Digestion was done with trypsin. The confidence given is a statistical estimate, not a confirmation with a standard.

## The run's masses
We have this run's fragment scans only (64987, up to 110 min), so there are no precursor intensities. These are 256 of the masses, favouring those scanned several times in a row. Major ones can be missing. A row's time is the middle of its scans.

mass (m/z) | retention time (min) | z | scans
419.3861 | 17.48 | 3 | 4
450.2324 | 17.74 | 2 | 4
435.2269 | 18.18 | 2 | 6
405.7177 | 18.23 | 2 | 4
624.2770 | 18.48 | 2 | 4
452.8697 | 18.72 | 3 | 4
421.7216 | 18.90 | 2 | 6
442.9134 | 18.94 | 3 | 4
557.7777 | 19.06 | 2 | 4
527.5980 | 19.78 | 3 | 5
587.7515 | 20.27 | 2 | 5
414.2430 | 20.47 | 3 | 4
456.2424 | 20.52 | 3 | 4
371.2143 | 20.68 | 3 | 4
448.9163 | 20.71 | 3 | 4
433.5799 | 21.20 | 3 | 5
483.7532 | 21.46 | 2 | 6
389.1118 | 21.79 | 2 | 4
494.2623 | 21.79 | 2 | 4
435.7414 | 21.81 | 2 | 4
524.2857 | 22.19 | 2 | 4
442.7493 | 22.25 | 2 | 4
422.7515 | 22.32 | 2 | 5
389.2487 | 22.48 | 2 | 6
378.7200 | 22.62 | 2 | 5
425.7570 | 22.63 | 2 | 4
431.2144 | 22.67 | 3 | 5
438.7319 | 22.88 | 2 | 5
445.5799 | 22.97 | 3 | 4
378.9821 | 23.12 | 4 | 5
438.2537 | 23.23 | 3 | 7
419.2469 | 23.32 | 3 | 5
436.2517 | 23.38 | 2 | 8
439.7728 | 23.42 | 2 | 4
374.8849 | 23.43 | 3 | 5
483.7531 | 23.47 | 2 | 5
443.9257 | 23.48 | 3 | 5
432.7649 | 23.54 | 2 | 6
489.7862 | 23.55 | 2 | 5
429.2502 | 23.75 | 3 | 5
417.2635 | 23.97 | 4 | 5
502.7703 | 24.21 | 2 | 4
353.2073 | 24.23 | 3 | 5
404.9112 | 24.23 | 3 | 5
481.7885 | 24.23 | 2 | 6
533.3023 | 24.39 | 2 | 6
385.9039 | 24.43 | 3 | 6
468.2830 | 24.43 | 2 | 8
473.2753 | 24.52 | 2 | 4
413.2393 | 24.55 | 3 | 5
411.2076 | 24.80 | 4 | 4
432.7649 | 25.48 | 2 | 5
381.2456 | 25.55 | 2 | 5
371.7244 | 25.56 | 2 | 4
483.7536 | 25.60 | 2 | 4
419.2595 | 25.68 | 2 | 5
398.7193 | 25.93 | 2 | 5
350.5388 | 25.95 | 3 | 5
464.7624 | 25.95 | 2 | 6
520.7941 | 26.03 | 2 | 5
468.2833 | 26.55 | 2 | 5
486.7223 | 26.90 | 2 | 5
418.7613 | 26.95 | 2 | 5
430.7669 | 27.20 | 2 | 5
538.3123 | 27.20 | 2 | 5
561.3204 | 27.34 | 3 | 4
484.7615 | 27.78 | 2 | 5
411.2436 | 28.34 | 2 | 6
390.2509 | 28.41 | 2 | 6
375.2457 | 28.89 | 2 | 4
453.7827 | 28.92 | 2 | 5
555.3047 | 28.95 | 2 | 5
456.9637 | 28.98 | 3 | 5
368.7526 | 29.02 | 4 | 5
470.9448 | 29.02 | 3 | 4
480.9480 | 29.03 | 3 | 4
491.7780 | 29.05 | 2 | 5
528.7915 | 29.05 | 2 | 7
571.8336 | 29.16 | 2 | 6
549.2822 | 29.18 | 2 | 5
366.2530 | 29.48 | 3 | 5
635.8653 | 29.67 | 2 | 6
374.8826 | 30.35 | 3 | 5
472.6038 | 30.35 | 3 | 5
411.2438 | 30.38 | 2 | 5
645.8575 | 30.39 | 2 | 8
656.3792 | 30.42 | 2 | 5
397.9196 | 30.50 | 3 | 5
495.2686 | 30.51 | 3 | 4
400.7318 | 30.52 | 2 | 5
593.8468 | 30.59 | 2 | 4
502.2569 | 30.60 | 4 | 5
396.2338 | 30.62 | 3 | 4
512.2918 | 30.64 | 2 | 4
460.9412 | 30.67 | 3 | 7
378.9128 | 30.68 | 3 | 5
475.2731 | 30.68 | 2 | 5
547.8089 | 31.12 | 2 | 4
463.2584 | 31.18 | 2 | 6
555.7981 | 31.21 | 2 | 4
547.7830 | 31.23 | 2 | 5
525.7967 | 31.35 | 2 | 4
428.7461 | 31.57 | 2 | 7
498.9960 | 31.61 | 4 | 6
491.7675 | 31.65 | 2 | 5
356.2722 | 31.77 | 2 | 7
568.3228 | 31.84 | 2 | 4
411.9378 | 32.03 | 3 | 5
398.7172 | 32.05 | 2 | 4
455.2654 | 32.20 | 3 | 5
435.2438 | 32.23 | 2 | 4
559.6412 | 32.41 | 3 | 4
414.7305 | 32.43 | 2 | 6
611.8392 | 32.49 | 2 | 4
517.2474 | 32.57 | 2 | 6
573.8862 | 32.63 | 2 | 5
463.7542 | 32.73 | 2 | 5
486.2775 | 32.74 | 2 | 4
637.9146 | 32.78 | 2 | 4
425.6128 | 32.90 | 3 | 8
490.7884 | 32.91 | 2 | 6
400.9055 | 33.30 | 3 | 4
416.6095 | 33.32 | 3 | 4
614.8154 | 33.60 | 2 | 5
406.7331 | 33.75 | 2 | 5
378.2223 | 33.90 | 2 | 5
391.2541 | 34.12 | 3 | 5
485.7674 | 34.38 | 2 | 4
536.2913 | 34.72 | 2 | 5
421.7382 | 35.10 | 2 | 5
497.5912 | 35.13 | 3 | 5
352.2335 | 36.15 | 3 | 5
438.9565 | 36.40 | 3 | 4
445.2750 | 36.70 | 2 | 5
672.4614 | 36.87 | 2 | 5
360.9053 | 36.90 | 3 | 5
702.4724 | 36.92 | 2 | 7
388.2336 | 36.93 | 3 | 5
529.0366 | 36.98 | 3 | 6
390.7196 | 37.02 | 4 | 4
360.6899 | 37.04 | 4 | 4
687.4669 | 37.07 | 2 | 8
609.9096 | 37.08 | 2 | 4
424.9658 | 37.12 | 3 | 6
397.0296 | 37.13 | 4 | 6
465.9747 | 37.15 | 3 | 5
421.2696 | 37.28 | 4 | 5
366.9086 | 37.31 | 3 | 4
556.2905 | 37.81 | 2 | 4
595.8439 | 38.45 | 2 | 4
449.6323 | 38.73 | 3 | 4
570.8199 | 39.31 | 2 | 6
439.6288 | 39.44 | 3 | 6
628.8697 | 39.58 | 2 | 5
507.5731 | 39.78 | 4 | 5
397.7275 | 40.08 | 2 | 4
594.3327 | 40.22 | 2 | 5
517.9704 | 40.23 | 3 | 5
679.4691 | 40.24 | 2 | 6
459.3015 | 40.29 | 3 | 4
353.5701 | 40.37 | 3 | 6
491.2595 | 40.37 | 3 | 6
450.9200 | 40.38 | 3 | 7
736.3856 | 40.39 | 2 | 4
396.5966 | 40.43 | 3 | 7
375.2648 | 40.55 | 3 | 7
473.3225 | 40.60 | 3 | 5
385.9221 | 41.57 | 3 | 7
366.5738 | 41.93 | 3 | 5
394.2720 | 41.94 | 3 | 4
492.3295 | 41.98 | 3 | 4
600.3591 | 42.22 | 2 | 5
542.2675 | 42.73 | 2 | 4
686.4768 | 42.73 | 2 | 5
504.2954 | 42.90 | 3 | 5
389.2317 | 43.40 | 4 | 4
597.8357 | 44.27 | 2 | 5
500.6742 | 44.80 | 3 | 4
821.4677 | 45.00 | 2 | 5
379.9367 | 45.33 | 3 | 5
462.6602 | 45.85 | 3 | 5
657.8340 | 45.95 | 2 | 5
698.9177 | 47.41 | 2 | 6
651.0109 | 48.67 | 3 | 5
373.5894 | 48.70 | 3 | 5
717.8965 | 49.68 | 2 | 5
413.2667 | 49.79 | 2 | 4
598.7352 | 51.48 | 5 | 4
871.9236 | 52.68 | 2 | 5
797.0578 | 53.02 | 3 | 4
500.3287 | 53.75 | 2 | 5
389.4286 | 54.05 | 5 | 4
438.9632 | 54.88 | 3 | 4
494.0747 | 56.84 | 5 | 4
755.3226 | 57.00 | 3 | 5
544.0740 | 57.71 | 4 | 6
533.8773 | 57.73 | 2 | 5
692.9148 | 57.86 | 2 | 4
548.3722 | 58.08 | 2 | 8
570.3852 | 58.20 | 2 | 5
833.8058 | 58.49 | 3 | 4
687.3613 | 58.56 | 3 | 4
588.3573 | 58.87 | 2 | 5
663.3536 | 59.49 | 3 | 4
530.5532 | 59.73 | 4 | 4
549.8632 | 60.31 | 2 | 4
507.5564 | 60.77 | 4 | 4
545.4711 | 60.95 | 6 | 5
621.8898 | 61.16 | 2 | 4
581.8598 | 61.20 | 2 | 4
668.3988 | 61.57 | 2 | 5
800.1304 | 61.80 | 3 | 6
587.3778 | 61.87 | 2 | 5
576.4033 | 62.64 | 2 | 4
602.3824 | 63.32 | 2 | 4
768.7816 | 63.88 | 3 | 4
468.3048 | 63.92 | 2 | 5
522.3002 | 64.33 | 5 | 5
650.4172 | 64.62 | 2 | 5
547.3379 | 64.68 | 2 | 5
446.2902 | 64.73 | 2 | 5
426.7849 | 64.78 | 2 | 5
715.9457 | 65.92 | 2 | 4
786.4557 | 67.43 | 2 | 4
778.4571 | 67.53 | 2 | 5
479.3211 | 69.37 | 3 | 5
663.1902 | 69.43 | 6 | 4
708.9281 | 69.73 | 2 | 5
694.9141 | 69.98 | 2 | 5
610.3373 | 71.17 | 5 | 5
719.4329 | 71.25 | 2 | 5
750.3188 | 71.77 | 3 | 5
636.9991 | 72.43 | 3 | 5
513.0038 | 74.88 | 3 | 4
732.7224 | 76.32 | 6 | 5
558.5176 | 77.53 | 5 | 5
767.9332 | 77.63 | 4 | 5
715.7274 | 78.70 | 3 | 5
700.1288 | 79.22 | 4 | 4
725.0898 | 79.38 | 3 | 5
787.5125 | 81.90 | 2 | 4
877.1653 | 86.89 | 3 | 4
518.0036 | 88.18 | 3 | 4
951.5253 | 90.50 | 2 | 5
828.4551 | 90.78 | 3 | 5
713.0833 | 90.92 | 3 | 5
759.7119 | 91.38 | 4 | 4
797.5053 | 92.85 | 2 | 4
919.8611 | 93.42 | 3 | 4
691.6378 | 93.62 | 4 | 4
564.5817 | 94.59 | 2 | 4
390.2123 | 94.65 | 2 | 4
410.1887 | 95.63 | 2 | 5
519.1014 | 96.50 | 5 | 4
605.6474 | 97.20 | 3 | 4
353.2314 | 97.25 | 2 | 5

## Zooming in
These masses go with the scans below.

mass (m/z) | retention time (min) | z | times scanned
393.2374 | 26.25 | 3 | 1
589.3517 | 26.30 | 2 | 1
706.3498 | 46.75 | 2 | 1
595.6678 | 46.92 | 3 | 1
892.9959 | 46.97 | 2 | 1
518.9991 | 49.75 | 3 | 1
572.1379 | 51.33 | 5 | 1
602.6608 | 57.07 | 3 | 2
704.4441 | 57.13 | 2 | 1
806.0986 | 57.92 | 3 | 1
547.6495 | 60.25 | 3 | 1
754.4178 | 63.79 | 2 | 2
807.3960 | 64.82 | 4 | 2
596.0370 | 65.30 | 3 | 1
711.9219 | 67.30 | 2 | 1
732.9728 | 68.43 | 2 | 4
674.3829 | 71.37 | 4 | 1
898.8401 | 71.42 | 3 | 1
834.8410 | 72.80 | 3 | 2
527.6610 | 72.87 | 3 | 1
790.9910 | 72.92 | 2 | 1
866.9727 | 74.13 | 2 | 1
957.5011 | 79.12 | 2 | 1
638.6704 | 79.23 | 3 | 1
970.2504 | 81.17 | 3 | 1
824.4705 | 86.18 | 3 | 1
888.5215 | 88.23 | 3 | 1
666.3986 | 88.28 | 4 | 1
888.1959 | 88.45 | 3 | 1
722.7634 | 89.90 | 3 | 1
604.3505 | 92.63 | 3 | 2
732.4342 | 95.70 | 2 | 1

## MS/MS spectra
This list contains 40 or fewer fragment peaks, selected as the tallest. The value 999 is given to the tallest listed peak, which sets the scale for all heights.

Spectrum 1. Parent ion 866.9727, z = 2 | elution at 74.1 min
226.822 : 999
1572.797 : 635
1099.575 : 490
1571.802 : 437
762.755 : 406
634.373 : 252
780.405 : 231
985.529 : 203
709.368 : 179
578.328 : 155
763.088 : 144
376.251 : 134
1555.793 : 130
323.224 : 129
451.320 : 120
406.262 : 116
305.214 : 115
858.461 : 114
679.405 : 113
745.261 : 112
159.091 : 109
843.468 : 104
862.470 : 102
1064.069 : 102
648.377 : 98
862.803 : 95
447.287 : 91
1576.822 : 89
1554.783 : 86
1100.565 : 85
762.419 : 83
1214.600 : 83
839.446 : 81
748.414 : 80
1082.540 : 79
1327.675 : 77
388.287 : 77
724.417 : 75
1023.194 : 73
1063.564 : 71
Fragment assignments: 985.529 y9; 1099.575 y10; 1214.600 y11; 1327.675 y12; 406.262 b1; 634.373 b3; 748.414 b4; 1082.540 y10-NH3; 858.461 prec-NH3++; 305.214 intact tag
Sequence: (+304.21)-TIDNPEEIASALR
Probability correct: 0.90

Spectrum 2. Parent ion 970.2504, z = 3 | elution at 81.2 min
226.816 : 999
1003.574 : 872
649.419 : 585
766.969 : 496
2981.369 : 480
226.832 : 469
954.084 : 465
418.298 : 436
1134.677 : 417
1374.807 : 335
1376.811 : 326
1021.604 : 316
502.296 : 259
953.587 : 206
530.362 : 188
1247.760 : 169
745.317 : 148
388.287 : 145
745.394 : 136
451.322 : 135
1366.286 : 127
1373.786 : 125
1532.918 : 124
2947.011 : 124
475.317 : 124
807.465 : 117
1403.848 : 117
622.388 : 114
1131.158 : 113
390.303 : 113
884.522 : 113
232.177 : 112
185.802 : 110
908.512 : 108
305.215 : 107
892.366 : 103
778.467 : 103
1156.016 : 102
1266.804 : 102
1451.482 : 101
Fragment assignments: 451.322 y1; 649.419 y3; 778.467 y4; 1003.574 y6; 502.296 y6++; 1532.918 y8; 766.969 y8++; 418.298 b1; 475.317 b2; 622.388 b3; 807.465 b5; 908.512 b6; 1021.604 b7; 1134.677 b8; 1247.760 b9; 1376.811 b10; 953.587 b12++; 390.303 a1; 530.362 int. PK(+304.21); 305.215 intact tag; 954.084 b12++ iso1
Sequence: (+304.21)-IGFQGTLLIEPK(+304.21)PQEPTK(+304.21)
Probability correct: 0.99

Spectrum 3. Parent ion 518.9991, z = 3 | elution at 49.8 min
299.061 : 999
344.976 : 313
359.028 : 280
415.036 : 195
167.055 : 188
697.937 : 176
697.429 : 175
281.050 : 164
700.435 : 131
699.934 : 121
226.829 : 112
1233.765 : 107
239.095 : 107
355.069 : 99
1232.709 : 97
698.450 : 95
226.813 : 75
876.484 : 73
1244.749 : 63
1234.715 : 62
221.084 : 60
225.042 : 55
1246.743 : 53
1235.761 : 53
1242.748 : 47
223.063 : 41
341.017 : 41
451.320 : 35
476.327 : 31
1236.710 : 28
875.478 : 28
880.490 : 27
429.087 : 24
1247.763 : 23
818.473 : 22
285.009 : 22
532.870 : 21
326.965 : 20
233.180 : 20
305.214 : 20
Fragment assignments: 818.473 y7; 476.327 b3++; 532.870 b4++; 305.214 intact tag
Sequence: (+304.21)-K(+304.21)LTLQTSR
Probability correct: 0.90

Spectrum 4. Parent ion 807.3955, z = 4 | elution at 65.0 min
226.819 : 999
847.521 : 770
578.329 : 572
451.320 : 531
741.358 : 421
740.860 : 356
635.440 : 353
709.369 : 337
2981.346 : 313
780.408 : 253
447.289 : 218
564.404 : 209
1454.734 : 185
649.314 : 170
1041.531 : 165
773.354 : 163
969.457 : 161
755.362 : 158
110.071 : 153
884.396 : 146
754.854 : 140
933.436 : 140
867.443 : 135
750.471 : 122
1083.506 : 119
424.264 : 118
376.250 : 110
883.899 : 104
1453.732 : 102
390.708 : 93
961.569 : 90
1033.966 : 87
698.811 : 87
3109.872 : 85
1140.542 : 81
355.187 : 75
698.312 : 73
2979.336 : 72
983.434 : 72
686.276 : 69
Fragment assignments: 451.320 y1; 564.404 y2; 635.440 y3; 376.250 b1; 447.289 b2; 578.329 b3; 709.369 b4; 780.408 b5; 867.443 b6; 1083.506 b8; 1140.542 b9; 110.071 imm H
Sequence: (+304.21)-AAMMASSEGGM(+15.99)DIEEVAEHNPNAIK(+304.21)
Probability correct: 0.90

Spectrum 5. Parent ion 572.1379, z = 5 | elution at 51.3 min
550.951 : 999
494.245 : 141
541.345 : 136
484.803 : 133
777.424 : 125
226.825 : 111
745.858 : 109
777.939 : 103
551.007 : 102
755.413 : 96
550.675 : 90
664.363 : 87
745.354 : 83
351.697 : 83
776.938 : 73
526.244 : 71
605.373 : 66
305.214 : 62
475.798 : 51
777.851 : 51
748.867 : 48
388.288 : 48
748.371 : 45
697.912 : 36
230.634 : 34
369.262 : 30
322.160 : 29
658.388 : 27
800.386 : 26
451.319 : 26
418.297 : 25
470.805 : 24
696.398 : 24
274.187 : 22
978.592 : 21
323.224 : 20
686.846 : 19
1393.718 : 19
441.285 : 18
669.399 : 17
Fragment assignments: 755.413 y7; 658.388 y9++; 369.262 b1++; 441.285 b3++; 484.803 b4++; 541.345 b5++; 605.373 b6++; 669.399 b7++; 697.912 b8++; 475.798 b4-H2O++; 305.214 intact tag
Sequence: (+304.21)-K(+304.21)GSSLQQGFQK(+304.21)PAQAVNR
Probability correct: 0.99

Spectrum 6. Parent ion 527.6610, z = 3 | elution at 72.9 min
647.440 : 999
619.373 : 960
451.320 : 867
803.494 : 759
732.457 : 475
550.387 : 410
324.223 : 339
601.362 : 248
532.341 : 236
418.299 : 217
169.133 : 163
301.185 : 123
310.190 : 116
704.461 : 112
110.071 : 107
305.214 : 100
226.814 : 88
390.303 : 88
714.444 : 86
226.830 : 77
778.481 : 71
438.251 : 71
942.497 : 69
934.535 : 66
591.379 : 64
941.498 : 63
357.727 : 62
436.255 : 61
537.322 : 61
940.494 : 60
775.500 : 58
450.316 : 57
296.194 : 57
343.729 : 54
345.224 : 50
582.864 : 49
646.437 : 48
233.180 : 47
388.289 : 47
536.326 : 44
Fragment assignments: 451.320 y1; 550.387 y2; 647.440 y3; 324.223 y3++; 778.481 y4; 418.299 b1; 532.341 b2; 619.373 b3; 732.457 b4; 803.494 b5; 934.535 b6; 601.362 b3-H2O; 714.444 b4-H2O; 390.303 a1; 591.379 a3; 704.461 a4; 775.500 a5; 305.214 intact tag
Sequence: (+304.21)-INSLAMPVK(+304.21)
Probability correct: 0.99

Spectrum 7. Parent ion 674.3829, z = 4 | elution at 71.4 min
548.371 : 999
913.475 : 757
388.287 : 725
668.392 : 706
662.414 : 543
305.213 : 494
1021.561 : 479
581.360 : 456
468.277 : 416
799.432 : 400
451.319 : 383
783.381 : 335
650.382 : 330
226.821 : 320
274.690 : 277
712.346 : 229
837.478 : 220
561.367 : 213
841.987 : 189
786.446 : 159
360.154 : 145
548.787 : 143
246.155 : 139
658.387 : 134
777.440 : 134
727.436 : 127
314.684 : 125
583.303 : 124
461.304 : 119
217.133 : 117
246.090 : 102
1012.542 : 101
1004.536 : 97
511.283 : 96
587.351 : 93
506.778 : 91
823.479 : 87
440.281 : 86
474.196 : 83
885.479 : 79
Fragment assignments: 451.319 y1; 548.371 y2; 274.690 y2++; 662.414 y3; 777.440 y4; 1021.561 y6; 511.283 y6++; 727.436 y7++; 841.987 y9++; 468.277 b1; 581.360 b2; 668.392 b3; 799.432 b4; 913.475 b5; 1012.542 b6; 837.478 b9++; 1004.536 y6-NH3; 650.382 b3-H2O; 440.281 a1; 885.479 a5; 246.090 int. MN; 360.154 int. PFD; 474.196 int. PFDN; 561.367 int. QK(+304.21); 305.213 intact tag
Sequence: (+304.21)-YISMNVTQK(+304.21)PFDNPK(+304.21)
Probability correct: 0.99

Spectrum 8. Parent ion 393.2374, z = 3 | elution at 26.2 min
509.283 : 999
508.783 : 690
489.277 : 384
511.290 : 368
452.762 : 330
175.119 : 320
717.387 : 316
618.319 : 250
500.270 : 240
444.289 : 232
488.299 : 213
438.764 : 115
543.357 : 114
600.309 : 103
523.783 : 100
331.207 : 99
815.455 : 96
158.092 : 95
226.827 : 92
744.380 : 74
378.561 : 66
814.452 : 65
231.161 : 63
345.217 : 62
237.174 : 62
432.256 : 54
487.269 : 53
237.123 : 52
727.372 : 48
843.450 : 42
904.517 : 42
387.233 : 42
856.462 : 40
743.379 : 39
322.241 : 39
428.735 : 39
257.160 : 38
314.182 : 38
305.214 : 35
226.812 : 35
Fragment assignments: 175.119 y1; 331.207 y3; 432.256 y4; 489.277 y5; 618.319 y6; 717.387 y7; 231.161 b1++; 345.217 b3++; 904.517 b6; 452.762 b6++; 158.092 y1-NH3; 257.160 y2-NH3; 314.182 y3-NH3; 600.309 y6-H2O; 543.357 b2-NH3; 387.233 prec-H2O+++; 305.214 intact tag
Sequence: (+304.21)-RVEGTGVR
Probability correct: 0.99

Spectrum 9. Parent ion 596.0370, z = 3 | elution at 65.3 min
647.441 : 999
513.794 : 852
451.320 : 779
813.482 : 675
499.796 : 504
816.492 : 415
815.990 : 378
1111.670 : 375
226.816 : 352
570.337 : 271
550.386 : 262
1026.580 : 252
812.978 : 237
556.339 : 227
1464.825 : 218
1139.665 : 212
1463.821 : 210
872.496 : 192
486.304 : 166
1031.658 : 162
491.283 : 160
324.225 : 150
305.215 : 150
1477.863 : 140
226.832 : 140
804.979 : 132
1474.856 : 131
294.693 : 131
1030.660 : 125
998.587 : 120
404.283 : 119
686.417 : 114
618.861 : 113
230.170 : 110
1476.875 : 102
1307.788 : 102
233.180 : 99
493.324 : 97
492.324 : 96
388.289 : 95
Fragment assignments: 451.320 y1; 550.386 y2; 647.441 y3; 324.225 y3++; 1026.580 b5; 513.794 b5++; 1139.665 b6; 570.337 b6++; 618.861 b7++; 686.417 b3-NH3; 872.496 b4-NH3; 998.587 a5; 1111.670 a6; 305.215 intact tag
Sequence: (+304.21)-IREWHLPVK(+304.21)
Probability correct: 0.99

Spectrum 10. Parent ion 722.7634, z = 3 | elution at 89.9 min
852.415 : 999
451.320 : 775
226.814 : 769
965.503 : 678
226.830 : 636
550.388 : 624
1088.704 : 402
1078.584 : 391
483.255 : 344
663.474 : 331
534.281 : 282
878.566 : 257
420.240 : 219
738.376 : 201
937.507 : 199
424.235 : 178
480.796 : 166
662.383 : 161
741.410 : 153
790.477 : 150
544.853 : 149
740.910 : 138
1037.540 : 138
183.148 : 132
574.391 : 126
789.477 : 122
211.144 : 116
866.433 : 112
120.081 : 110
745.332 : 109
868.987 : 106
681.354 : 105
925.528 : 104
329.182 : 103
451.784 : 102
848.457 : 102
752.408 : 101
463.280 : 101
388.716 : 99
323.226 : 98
Fragment assignments: 451.320 y1; 550.388 y2; 663.474 y3; 878.566 y5; 1088.704 y7; 544.853 y7++; 420.240 b1; 534.281 b2; 681.354 b3; 738.376 b4; 852.415 b5; 965.503 b6; 1078.584 b7; 937.507 a6; 183.148 int. IP-CO; 211.144 int. IP; 329.182 int. LSQ; 120.081 imm F
Sequence: (+304.21)-N(+0.98)NFGNLIPLSQLVK(+304.21)
Probability correct: 0.95

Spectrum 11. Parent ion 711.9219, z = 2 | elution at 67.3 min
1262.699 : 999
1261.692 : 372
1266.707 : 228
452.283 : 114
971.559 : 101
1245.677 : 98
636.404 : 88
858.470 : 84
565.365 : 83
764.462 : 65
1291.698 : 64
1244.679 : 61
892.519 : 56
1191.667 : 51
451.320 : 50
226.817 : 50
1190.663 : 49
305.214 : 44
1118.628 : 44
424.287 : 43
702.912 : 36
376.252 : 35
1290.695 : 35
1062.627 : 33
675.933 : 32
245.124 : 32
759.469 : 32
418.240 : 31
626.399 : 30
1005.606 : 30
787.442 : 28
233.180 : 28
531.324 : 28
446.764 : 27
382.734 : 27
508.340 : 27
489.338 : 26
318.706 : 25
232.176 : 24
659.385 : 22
Fragment assignments: 418.240 y4; 531.324 y5; 659.385 y6; 787.442 y7; 971.559 y9; 452.283 b1; 565.365 b2; 636.404 b3; 764.462 b4; 892.519 b5; 1005.606 b6; 1062.627 b7; 245.124 y2-NH3; 424.287 a1; 702.912 prec-H2O++; 305.214 intact tag
Sequence: (+304.21)-FIAQQLGVSR
Probability correct: 0.99

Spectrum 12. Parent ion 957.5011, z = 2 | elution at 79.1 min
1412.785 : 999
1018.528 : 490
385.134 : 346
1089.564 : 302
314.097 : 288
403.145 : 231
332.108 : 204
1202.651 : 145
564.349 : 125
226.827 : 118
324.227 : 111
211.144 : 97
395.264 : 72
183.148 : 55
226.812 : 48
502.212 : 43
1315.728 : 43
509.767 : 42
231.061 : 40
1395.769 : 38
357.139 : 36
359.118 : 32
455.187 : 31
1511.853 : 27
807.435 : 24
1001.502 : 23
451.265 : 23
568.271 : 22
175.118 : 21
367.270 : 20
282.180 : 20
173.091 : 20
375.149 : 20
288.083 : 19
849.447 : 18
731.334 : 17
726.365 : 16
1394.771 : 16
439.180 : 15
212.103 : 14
Fragment assignments: 175.118 y1; 451.265 y3; 564.349 y4; 807.435 y6; 1018.528 y8; 509.767 y8++; 1089.564 y9; 1202.651 y10; 1315.728 y11; 1412.785 y12; 1511.853 y13; 231.061 b2; 332.108 b3; 403.145 b4; 502.212 b5; 1001.502 y8-NH3; 1394.771 y12-H2O; 1395.769 y12-NH3; 314.097 b3-H2O; 385.134 b4-H2O; 375.149 a4; 173.091 int. TA; 183.148 int. PL-CO; 211.144 int. PL; 212.103 int. PN; 282.180 int. LAP; 324.227 int. PLL; 395.264 int. PLLA; 455.187 int. PNQD; 568.271 int. PNQDI; 731.334 int. PNQDIY
Sequence: DDTAVPLLAPNQDIYLR
Probability correct: 0.99

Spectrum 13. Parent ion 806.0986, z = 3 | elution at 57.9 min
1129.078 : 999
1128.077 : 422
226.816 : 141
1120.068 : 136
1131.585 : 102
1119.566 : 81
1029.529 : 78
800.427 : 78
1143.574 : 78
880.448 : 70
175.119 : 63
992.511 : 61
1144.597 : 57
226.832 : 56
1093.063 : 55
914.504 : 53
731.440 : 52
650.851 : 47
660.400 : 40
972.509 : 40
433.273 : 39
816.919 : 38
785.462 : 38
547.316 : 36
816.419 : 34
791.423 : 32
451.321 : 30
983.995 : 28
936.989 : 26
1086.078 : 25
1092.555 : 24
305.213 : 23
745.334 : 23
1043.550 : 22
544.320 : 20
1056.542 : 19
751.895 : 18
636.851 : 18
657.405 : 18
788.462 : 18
Fragment assignments: 175.119 y1; 544.320 y5; 657.405 y6; 785.462 y7; 914.504 y8; 1043.550 y9; 1144.597 y10; 650.851 y11++; 992.511 y17++; 433.273 b1; 547.316 b2; 660.400 b3; 731.440 b4; 636.851 b8++; 751.895 b10++; 816.419 b11++; 880.448 b12++; 936.989 b13++; 972.509 b14++; 1029.529 b15++; 1086.078 b16++; 983.995 y17-NH3++; 800.427 prec-NH3+++; 305.213 intact tag; 816.919 b11++ iso1
Sequence: (+304.21)-QNLAQQERTEEQLANIAR
Probability correct: 0.99

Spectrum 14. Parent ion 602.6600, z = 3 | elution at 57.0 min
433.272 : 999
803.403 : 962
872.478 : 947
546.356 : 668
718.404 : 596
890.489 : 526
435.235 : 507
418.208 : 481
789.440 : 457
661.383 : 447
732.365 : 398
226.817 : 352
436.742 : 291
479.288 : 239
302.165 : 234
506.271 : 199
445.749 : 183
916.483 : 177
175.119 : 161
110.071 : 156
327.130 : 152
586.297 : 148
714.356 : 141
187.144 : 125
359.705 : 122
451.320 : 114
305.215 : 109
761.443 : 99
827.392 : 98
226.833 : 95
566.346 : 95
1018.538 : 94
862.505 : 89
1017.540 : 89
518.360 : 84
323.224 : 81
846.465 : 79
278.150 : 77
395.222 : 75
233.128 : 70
Fragment assignments: 175.119 y1; 435.235 y3; 506.271 y4; 302.165 y5++; 732.365 y6; 803.403 y7; 916.483 y8; 1017.540 y9; 433.272 b1; 546.356 b2; 661.383 b3; 718.404 b4; 789.440 b5; 890.489 b6; 418.208 y3-NH3; 586.297 y5-NH3; 714.356 y6-H2O; 872.478 b6-H2O; 518.360 a2; 761.443 a5; 305.215 intact tag; 1018.538 y9 iso1
Sequence: (+304.21)-QLN(+0.98)GATIAEPAPYR
Probability correct: 0.99

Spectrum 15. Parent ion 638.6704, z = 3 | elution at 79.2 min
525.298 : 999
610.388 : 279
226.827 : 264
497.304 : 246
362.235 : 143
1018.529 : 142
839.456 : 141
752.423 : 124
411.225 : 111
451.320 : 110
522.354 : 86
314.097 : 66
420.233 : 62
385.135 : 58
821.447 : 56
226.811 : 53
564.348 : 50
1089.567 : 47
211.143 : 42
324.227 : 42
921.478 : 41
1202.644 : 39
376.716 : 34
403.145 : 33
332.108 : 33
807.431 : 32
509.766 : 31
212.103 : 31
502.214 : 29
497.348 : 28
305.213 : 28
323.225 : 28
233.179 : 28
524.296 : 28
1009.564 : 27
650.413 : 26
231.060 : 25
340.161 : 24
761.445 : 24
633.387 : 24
The same neutral mass as scan 12, at another charge and at about the same time. Recurring here: that scan's b4, b5, y4, y6, y8, y8++, y9 and y10.
Fragment assignments: 564.348 y4; 807.431 y6; 921.478 y7; 1018.529 y8; 509.766 y8++; 1089.567 y9; 1202.644 y10; 231.060 b2; 332.108 b3; 403.145 b4; 502.214 b5; 314.097 b3-H2O; 385.135 b4-H2O
Sequence: DDTAVPLLAPNQDIYLR
Probability correct: 0.99

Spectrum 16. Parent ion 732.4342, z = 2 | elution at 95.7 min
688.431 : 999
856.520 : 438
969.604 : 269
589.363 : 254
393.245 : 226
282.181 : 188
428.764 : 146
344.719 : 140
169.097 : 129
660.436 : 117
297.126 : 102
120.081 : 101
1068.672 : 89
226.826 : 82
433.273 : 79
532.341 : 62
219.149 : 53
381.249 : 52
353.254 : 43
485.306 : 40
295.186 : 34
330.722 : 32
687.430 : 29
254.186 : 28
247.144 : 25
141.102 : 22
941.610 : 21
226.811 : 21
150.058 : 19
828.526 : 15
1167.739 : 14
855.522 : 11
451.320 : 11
Fragment assignments: 150.058 y1; 297.126 y2; 433.273 b1; 532.341 b2; 589.363 b3; 688.431 b4; 856.520 b6; 969.604 b7; 1068.672 b8; 1167.739 b9; 660.436 a4; 828.526 a6; 941.610 a7; 141.102 int. PA-CO; 169.097 int. PA; 219.149 int. VF-CO; 247.144 int. VF; 282.181 int. PAL; 381.249 int. VPAL; 120.081 imm F
Sequence: (+304.21)-QVGVPALVVFM
Probability correct: 0.99

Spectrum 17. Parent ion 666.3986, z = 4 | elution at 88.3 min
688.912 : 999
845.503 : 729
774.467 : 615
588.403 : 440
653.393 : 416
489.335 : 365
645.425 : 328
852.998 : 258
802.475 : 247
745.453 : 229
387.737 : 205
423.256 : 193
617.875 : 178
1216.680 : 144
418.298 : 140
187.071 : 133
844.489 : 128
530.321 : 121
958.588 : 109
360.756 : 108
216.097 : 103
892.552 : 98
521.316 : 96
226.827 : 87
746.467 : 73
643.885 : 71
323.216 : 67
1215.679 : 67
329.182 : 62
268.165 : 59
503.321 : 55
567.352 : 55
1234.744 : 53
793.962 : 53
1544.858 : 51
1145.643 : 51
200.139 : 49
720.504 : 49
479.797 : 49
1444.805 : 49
Fragment assignments: 720.504 y3; 360.756 y3++; 892.552 y5; 503.321 y6++; 567.352 y7++; 1234.744 y8; 617.875 y8++; 653.393 y9++; 688.912 y10++; 745.453 y11++; 802.475 y12++; 852.998 y13++; 418.298 b1; 489.335 b2; 588.403 b3; 645.425 b4; 774.467 b5; 845.503 b6; 958.588 b7; 793.962 y12-NH3++; 844.489 y13-NH3++; 187.071 int. GE; 216.097 int. TN; 329.182 int. LTN
Sequence: (+304.21)-LAVGEALTNIAATQIGDIK(+304.21)R
Probability correct: 0.99

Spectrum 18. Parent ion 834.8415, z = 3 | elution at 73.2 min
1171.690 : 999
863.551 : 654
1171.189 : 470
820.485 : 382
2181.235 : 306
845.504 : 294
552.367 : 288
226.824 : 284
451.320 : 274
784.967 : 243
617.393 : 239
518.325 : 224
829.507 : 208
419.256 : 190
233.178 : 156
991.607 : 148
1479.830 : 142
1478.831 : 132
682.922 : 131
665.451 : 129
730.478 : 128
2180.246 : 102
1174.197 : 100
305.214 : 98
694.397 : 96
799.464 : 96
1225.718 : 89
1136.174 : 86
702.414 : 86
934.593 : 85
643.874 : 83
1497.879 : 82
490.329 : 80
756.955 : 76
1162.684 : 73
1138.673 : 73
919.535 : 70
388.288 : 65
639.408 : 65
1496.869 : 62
Fragment assignments: 451.320 y1; 552.367 y2; 665.451 y3; 863.551 y5; 934.593 y6; 991.607 y7; 1138.673 y8; 1225.718 y9; 829.507 y10++; 419.256 b1; 518.325 b2; 617.393 b3; 730.478 b4; 845.504 b5; 639.408 b6++; 682.922 b7++; 784.967 b9++; 820.485 b10++; 919.535 b12++; 490.329 a2; 305.214 intact tag
Sequence: (+304.21)-NVVLDK(+304.21)SFGAPTITK(+304.21)
Probability correct: 0.99

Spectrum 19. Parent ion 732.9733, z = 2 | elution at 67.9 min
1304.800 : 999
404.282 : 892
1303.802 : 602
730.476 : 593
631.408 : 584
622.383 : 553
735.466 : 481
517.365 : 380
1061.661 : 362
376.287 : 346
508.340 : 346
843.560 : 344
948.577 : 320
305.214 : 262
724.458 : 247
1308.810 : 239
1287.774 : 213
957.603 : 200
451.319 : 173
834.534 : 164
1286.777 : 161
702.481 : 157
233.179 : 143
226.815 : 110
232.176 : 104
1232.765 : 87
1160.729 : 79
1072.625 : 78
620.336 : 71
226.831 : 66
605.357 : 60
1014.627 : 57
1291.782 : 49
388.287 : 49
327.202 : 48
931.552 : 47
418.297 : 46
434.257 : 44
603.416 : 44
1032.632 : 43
Fragment assignments: 451.319 y1; 508.340 y2; 622.383 y3; 735.466 y4; 834.534 y5; 948.577 y6; 1061.661 y7; 404.282 b1; 517.365 b2; 631.408 b3; 730.476 b4; 843.560 b5; 957.603 b6; 1014.627 b7; 605.357 y3-NH3; 931.552 y6-NH3; 376.287 a1; 603.416 a3; 702.481 a4; 724.458 prec-NH3++; 327.202 int. INV; 305.214 intact tag
Sequence: (+304.21)-VINVINGK(+304.21)
Probability correct: 0.99

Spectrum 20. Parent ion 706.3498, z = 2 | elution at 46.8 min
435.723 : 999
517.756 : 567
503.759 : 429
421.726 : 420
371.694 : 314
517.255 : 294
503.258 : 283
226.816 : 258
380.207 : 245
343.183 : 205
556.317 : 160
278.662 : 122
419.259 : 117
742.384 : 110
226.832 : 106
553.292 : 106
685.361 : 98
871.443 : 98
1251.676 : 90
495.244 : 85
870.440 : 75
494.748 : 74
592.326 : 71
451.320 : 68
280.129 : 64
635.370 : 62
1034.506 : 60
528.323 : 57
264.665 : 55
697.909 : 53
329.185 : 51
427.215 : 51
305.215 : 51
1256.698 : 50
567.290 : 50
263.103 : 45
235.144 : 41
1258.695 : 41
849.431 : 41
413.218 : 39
Fragment assignments: 280.129 y2; 419.259 b1; 556.317 b2; 685.361 b3; 742.384 b4; 371.694 b4++; 870.440 b5; 435.723 b5++; 517.255 b6++; 263.103 y2-NH3; 427.215 b5-NH3++; 528.323 a2; 305.215 intact tag
Sequence: (+304.21)-NHEGQYVFN
Probability correct: 0.99

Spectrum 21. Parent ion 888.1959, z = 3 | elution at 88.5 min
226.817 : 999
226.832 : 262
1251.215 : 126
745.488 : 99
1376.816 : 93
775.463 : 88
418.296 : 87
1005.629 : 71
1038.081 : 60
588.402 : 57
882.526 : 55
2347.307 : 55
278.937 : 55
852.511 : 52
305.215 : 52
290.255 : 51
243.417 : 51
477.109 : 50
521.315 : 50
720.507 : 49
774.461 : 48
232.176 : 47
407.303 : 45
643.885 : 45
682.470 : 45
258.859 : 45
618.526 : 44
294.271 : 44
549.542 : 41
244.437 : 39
The same neutral mass as scan 17, in a different charge state and at about the same time. The peaks in common include that scan's b1, b3, b5 and y3.
Fragment assignments: 720.507 y3; 1005.629 y6; 1376.816 y10; 1038.081 y17++; 418.296 b1; 588.402 b3; 774.461 b5; 882.526 prec-NH3+++; 305.215 intact tag
Sequence: (+304.21)-LAVGEALTNIAATQIGDIK(+304.21)R
Probability correct: 0.90

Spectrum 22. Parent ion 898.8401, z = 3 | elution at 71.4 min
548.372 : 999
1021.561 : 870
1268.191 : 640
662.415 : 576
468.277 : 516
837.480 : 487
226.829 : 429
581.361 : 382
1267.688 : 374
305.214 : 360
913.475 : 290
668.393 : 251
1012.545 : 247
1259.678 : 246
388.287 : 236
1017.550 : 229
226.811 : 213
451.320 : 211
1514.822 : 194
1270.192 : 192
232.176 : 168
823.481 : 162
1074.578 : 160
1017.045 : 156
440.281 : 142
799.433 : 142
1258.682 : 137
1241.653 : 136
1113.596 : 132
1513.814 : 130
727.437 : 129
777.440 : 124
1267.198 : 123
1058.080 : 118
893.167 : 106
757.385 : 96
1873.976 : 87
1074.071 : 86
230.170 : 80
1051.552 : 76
The same neutral mass as scan 7, at another charge and at about the same time. The peaks in common include scan 7's b6, b9++, y1, y2, y3, y4, y6 and y7++.
Fragment assignments: 451.320 y1; 548.372 y2; 662.415 y3; 777.440 y4; 1021.561 y6; 727.437 y7++; 468.277 b1; 581.361 b2; 668.393 b3; 799.433 b4; 913.475 b5; 1012.545 b6; 1113.596 b7; 1241.653 b8; 837.480 b9++; 1017.045 b12++; 1074.071 b13++; 440.281 a1; 893.167 prec-NH3+++; 305.214 intact tag; 1017.550 b12++ iso1; 1074.578 b13++ iso1
Sequence: (+304.21)-YISMNVTQK(+304.21)PFDNPK(+304.21)
Probability correct: 0.99

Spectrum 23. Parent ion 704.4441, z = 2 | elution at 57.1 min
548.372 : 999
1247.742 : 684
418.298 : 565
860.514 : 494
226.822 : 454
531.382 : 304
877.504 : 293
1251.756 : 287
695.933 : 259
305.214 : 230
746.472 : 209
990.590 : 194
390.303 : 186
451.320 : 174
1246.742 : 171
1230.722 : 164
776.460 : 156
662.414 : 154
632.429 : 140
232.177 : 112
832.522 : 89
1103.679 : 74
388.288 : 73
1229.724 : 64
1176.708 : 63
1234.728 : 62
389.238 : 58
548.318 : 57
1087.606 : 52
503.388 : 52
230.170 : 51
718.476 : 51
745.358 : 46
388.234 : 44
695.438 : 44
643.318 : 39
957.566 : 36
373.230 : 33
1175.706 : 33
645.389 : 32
Fragment assignments: 451.320 y1; 548.372 y2; 662.414 y3; 776.460 y4; 877.504 y5; 990.590 y6; 418.298 b1; 531.382 b2; 632.429 b3; 746.472 b4; 860.514 b5; 957.566 b6; 645.389 y3-NH3; 390.303 a1; 503.388 a2; 718.476 a4; 832.522 a5; 695.438 prec-H2O++; 695.933 prec-NH3++; 305.214 intact tag
Sequence: (+304.21)-LLTNNPK(+304.21)
Probability correct: 0.99

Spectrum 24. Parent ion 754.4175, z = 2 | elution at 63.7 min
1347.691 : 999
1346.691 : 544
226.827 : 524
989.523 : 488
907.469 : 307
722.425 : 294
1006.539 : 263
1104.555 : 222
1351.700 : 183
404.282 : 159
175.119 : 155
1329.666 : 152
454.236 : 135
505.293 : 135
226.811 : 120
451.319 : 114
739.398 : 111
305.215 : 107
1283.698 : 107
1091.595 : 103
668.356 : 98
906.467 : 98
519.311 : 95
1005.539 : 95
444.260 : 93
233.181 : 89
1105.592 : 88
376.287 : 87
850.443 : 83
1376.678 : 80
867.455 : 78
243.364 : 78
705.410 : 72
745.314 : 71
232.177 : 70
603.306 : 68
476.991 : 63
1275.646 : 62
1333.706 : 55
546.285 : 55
Fragment assignments: 175.119 y1; 546.285 y4; 603.306 y5; 989.523 y9; 1104.555 y10; 404.282 b1; 519.311 b2; 705.410 b4; 1091.595 b8; 1333.706 b10; 376.287 a1; 305.215 intact tag
Sequence: (+304.21)-VDSVSLGEIER
Probability correct: 0.99

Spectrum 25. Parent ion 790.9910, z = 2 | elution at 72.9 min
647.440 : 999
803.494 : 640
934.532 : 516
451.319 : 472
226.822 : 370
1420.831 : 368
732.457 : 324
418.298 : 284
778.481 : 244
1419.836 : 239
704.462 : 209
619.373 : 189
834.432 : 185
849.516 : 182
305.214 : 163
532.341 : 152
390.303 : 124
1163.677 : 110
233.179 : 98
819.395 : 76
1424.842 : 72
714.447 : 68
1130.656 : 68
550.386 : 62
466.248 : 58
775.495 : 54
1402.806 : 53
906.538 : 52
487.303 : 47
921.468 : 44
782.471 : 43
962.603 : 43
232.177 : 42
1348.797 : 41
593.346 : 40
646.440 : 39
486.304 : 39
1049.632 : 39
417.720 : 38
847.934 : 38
Same neutral mass as scan 6, in a different charge state and at about the same time. The peaks in common include scan 6's b3, b4, b5, b6, y1, y2, y3 and y4.
Fragment assignments: 451.319 y1; 550.386 y2; 647.440 y3; 778.481 y4; 849.516 y5; 962.603 y6; 1049.632 y7; 1163.677 y8; 418.298 b1; 532.341 b2; 619.373 b3; 732.457 b4; 803.494 b5; 934.532 b6; 1130.656 b8; 714.447 b4-H2O; 390.303 a1; 704.462 a4; 775.495 a5; 906.538 a6; 782.471 prec-NH3++; 305.214 intact tag
Sequence: (+304.21)-INSLAMPVK(+304.21)
Probability correct: 0.99

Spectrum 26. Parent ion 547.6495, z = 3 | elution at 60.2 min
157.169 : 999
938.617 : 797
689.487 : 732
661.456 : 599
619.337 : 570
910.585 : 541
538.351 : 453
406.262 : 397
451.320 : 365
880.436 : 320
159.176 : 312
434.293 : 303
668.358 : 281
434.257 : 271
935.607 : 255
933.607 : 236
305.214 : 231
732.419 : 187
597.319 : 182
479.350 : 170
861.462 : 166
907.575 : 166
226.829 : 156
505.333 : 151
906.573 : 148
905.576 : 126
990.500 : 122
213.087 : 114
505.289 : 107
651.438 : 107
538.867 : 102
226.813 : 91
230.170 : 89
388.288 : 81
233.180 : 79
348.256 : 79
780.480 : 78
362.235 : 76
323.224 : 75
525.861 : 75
Fragment assignments: 451.320 y1; 538.351 y2; 651.438 y3; 780.480 y4; 434.257 b1; 505.289 b2; 619.337 b3; 732.419 b4; 861.462 b5; 990.500 b6; 434.293 y1-NH3; 406.262 a1; 305.214 intact tag
Sequence: (+304.21)-EANLEELSK(+304.21)
Probability correct: 0.99

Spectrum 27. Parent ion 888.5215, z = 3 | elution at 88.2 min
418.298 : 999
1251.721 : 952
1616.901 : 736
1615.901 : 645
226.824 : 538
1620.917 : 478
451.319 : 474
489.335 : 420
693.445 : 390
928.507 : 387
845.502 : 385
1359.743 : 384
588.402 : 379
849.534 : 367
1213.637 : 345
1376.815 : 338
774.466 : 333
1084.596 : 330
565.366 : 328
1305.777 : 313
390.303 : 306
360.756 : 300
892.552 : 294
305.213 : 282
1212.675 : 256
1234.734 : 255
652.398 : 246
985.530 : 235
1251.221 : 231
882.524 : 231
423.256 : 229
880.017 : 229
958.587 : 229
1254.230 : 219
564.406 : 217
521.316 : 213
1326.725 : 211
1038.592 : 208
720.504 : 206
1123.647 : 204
Relative to scan 21, the neutral mass is about 0.98 Da heavier. The peaks in common include that scan's b1, b3, b5, y3 and y10.
Fragment assignments: 720.504 y3; 360.756 y3++; 892.552 y5; 1234.734 y8; 1305.777 y9; 1376.815 y10; 418.298 b1; 489.335 b2; 588.402 b3; 774.466 b5; 845.502 b6; 958.587 b7; 390.303 a1; 882.524 prec-H2O+++; 305.213 intact tag
Sequence: (+304.21)-LAVGEALTN(+0.98)IAATQIGDIK(+304.21)R
Probability correct: 0.85

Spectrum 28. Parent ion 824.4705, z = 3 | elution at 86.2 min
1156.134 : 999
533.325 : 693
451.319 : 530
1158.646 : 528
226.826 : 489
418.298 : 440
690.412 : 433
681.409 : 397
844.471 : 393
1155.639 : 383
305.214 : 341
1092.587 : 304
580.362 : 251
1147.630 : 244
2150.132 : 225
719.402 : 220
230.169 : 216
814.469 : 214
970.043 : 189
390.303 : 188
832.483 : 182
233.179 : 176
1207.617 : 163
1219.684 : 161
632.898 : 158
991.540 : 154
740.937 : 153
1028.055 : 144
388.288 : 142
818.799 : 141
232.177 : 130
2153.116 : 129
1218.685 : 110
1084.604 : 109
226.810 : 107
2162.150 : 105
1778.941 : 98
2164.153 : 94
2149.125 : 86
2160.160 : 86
Fragment assignments: 451.319 y1; 580.362 y2; 681.409 y3; 844.471 y4; 991.540 y5; 1092.587 y6; 1207.617 y7; 970.043 y10++; 418.298 b1; 533.325 b2; 719.402 b3; 832.483 b4; 632.898 b5++; 690.412 b6++; 740.937 b7++; 814.469 b8++; 390.303 a1; 818.799 prec-NH3+++; 305.214 intact tag
Sequence: (+304.21)-IDWLK(+304.21)DTFYTEK(+304.21)
Probability correct: 0.99

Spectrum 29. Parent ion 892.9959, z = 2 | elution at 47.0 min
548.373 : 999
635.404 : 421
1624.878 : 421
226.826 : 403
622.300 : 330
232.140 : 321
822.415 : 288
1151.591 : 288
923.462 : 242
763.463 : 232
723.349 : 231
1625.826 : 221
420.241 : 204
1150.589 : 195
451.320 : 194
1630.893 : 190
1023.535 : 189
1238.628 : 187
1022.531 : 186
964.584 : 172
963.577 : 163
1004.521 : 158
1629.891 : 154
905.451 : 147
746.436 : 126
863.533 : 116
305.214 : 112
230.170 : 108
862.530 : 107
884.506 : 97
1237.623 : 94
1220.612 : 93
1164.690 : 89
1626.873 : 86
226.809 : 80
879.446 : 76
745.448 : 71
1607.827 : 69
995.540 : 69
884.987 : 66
Fragment assignments: 451.320 y1; 548.373 y2; 635.404 y3; 763.463 y4; 862.530 y5; 963.577 y6; 420.241 b1; 622.300 b3; 723.349 b4; 822.415 b5; 923.462 b6; 1022.531 b7; 1150.589 b8; 1237.623 b9; 745.448 y4-H2O; 746.436 y4-NH3; 905.451 b6-H2O; 1004.521 b7-H2O; 305.214 intact tag; 863.533 y5 iso1; 964.584 y6 iso1; 1023.535 b7 iso1
Sequence: (+304.21)-DSDTVTVQSPK(+304.21)
Probability correct: 0.99

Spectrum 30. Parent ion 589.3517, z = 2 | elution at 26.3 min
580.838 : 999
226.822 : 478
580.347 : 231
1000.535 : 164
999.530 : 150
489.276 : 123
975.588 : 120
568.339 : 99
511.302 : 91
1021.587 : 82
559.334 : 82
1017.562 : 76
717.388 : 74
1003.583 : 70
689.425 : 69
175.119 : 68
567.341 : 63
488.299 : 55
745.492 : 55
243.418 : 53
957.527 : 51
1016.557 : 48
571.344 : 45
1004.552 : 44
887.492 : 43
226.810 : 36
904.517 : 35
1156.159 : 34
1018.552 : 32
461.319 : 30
Same neutral mass as scan 8, at another charge and at about the same time. Shared peaks include scan 8's b6, y1, y5 and y7.
Fragment assignments: 175.119 y1; 489.276 y5; 717.388 y7; 461.319 b1; 689.425 b3; 904.517 b6; 1003.583 b7; 887.492 b6-NH3; 975.588 a7; 580.347 prec-H2O++; 580.838 prec-NH3++
Sequence: (+304.21)-RVEGTGVR
Probability correct: 0.90

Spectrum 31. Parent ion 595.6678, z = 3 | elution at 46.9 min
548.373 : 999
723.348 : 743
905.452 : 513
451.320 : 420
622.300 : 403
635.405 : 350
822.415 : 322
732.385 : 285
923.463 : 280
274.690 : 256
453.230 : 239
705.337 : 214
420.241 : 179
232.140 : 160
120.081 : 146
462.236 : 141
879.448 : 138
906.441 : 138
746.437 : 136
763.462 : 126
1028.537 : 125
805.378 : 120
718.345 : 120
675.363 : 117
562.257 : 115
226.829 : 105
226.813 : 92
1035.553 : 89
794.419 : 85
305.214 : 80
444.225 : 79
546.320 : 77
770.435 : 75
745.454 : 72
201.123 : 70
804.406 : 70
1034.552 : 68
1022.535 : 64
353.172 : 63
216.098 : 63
The same neutral mass as scan 29, at another charge and at about the same time. The peaks in common include that scan's b4, b5, b6, b7, y1, y2, y3 and y4.
Fragment assignments: 451.320 y1; 548.373 y2; 274.690 y2++; 635.405 y3; 763.462 y4; 420.241 b1; 622.300 b3; 723.348 b4; 822.415 b5; 923.463 b6; 1022.535 b7; 745.454 y4-H2O; 746.437 y4-NH3; 705.337 b4-H2O; 804.406 b5-H2O; 905.452 b6-H2O; 794.419 a5; 201.123 int. TV; 216.098 int. QS; 305.214 intact tag
Sequence: (+304.21)-DSDTVTVQSPK(+304.21)
Probability correct: 0.99

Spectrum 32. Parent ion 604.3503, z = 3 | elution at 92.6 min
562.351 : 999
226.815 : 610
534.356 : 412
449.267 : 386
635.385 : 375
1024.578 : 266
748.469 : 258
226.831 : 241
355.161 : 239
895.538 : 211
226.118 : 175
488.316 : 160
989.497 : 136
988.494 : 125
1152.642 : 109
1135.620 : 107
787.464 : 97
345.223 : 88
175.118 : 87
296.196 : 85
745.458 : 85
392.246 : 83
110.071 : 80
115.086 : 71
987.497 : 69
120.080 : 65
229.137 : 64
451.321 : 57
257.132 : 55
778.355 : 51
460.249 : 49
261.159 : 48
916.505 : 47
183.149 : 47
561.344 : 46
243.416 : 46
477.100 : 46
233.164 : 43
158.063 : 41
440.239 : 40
Fragment assignments: 175.118 y1; 488.316 y4; 635.385 y5; 748.469 y6; 895.538 y7; 1024.578 y8; 1152.642 y9; 392.246 b1; 449.267 b2; 562.351 b3; 787.464 b5; 916.505 b6; 1135.620 y9-NH3; 534.356 a3; 226.118 int. PQ; 233.164 int. FI-CO; 261.159 int. FI; 355.161 int. PQE; 120.080 imm F
Sequence: (+304.21)-SGIPQEFIFSIIR
Probability correct: 0.99

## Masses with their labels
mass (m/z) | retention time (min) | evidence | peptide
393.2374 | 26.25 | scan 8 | (+304.21)-RVEGTGVR
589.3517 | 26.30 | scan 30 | (+304.21)-RVEGTGVR
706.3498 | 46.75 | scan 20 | (+304.21)-NHEGQYVFN
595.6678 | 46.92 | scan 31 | (+304.21)-DSDTVTVQSPK(+304.21)
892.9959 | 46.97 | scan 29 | (+304.21)-DSDTVTVQSPK(+304.21)
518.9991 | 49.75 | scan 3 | (+304.21)-K(+304.21)LTLQTSR
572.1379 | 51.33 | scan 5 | (+304.21)-K(+304.21)GSSLQQGFQK(+304.21)PAQAVNR
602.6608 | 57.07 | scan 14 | (+304.21)-QLN(+0.98)GATIAEPAPYR
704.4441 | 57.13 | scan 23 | (+304.21)-LLTNNPK(+304.21)
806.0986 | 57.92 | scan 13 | (+304.21)-QNLAQQERTEEQLANIAR
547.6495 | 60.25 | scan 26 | (+304.21)-EANLEELSK(+304.21)
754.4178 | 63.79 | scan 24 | (+304.21)-VDSVSLGEIER
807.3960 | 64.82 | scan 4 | (+304.21)-AAMMASSEGGM(+15.99)DIEEVAEHNPNAIK(+304.21)
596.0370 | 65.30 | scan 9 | (+304.21)-IREWHLPVK(+304.21)
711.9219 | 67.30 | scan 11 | (+304.21)-FIAQQLGVSR
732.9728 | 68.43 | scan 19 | (+304.21)-VINVINGK(+304.21)
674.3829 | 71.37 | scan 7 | (+304.21)-YISMNVTQK(+304.21)PFDNPK(+304.21)
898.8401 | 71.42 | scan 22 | (+304.21)-YISMNVTQK(+304.21)PFDNPK(+304.21)
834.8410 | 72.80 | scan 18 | (+304.21)-NVVLDK(+304.21)SFGAPTITK(+304.21)
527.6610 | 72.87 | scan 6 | (+304.21)-INSLAMPVK(+304.21)
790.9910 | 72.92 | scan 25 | (+304.21)-INSLAMPVK(+304.21)
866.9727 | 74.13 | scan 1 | (+304.21)-TIDNPEEIASALR
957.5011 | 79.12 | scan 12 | DDTAVPLLAPNQDIYLR
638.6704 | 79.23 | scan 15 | DDTAVPLLAPNQDIYLR
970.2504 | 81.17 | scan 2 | (+304.21)-IGFQGTLLIEPK(+304.21)PQEPTK(+304.21)
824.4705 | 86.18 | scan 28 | (+304.21)-IDWLK(+304.21)DTFYTEK(+304.21)
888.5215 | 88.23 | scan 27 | (+304.21)-LAVGEALTN(+0.98)IAATQIGDIK(+304.21)R
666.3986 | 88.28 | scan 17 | (+304.21)-LAVGEALTNIAATQIGDIK(+304.21)R
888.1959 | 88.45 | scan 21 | (+304.21)-LAVGEALTNIAATQIGDIK(+304.21)R
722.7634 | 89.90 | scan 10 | (+304.21)-N(+0.98)NFGNLIPLSQLVK(+304.21)
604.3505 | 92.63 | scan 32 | (+304.21)-SGIPQEFIFSIIR
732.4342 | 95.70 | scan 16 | (+304.21)-QVGVPALVVFM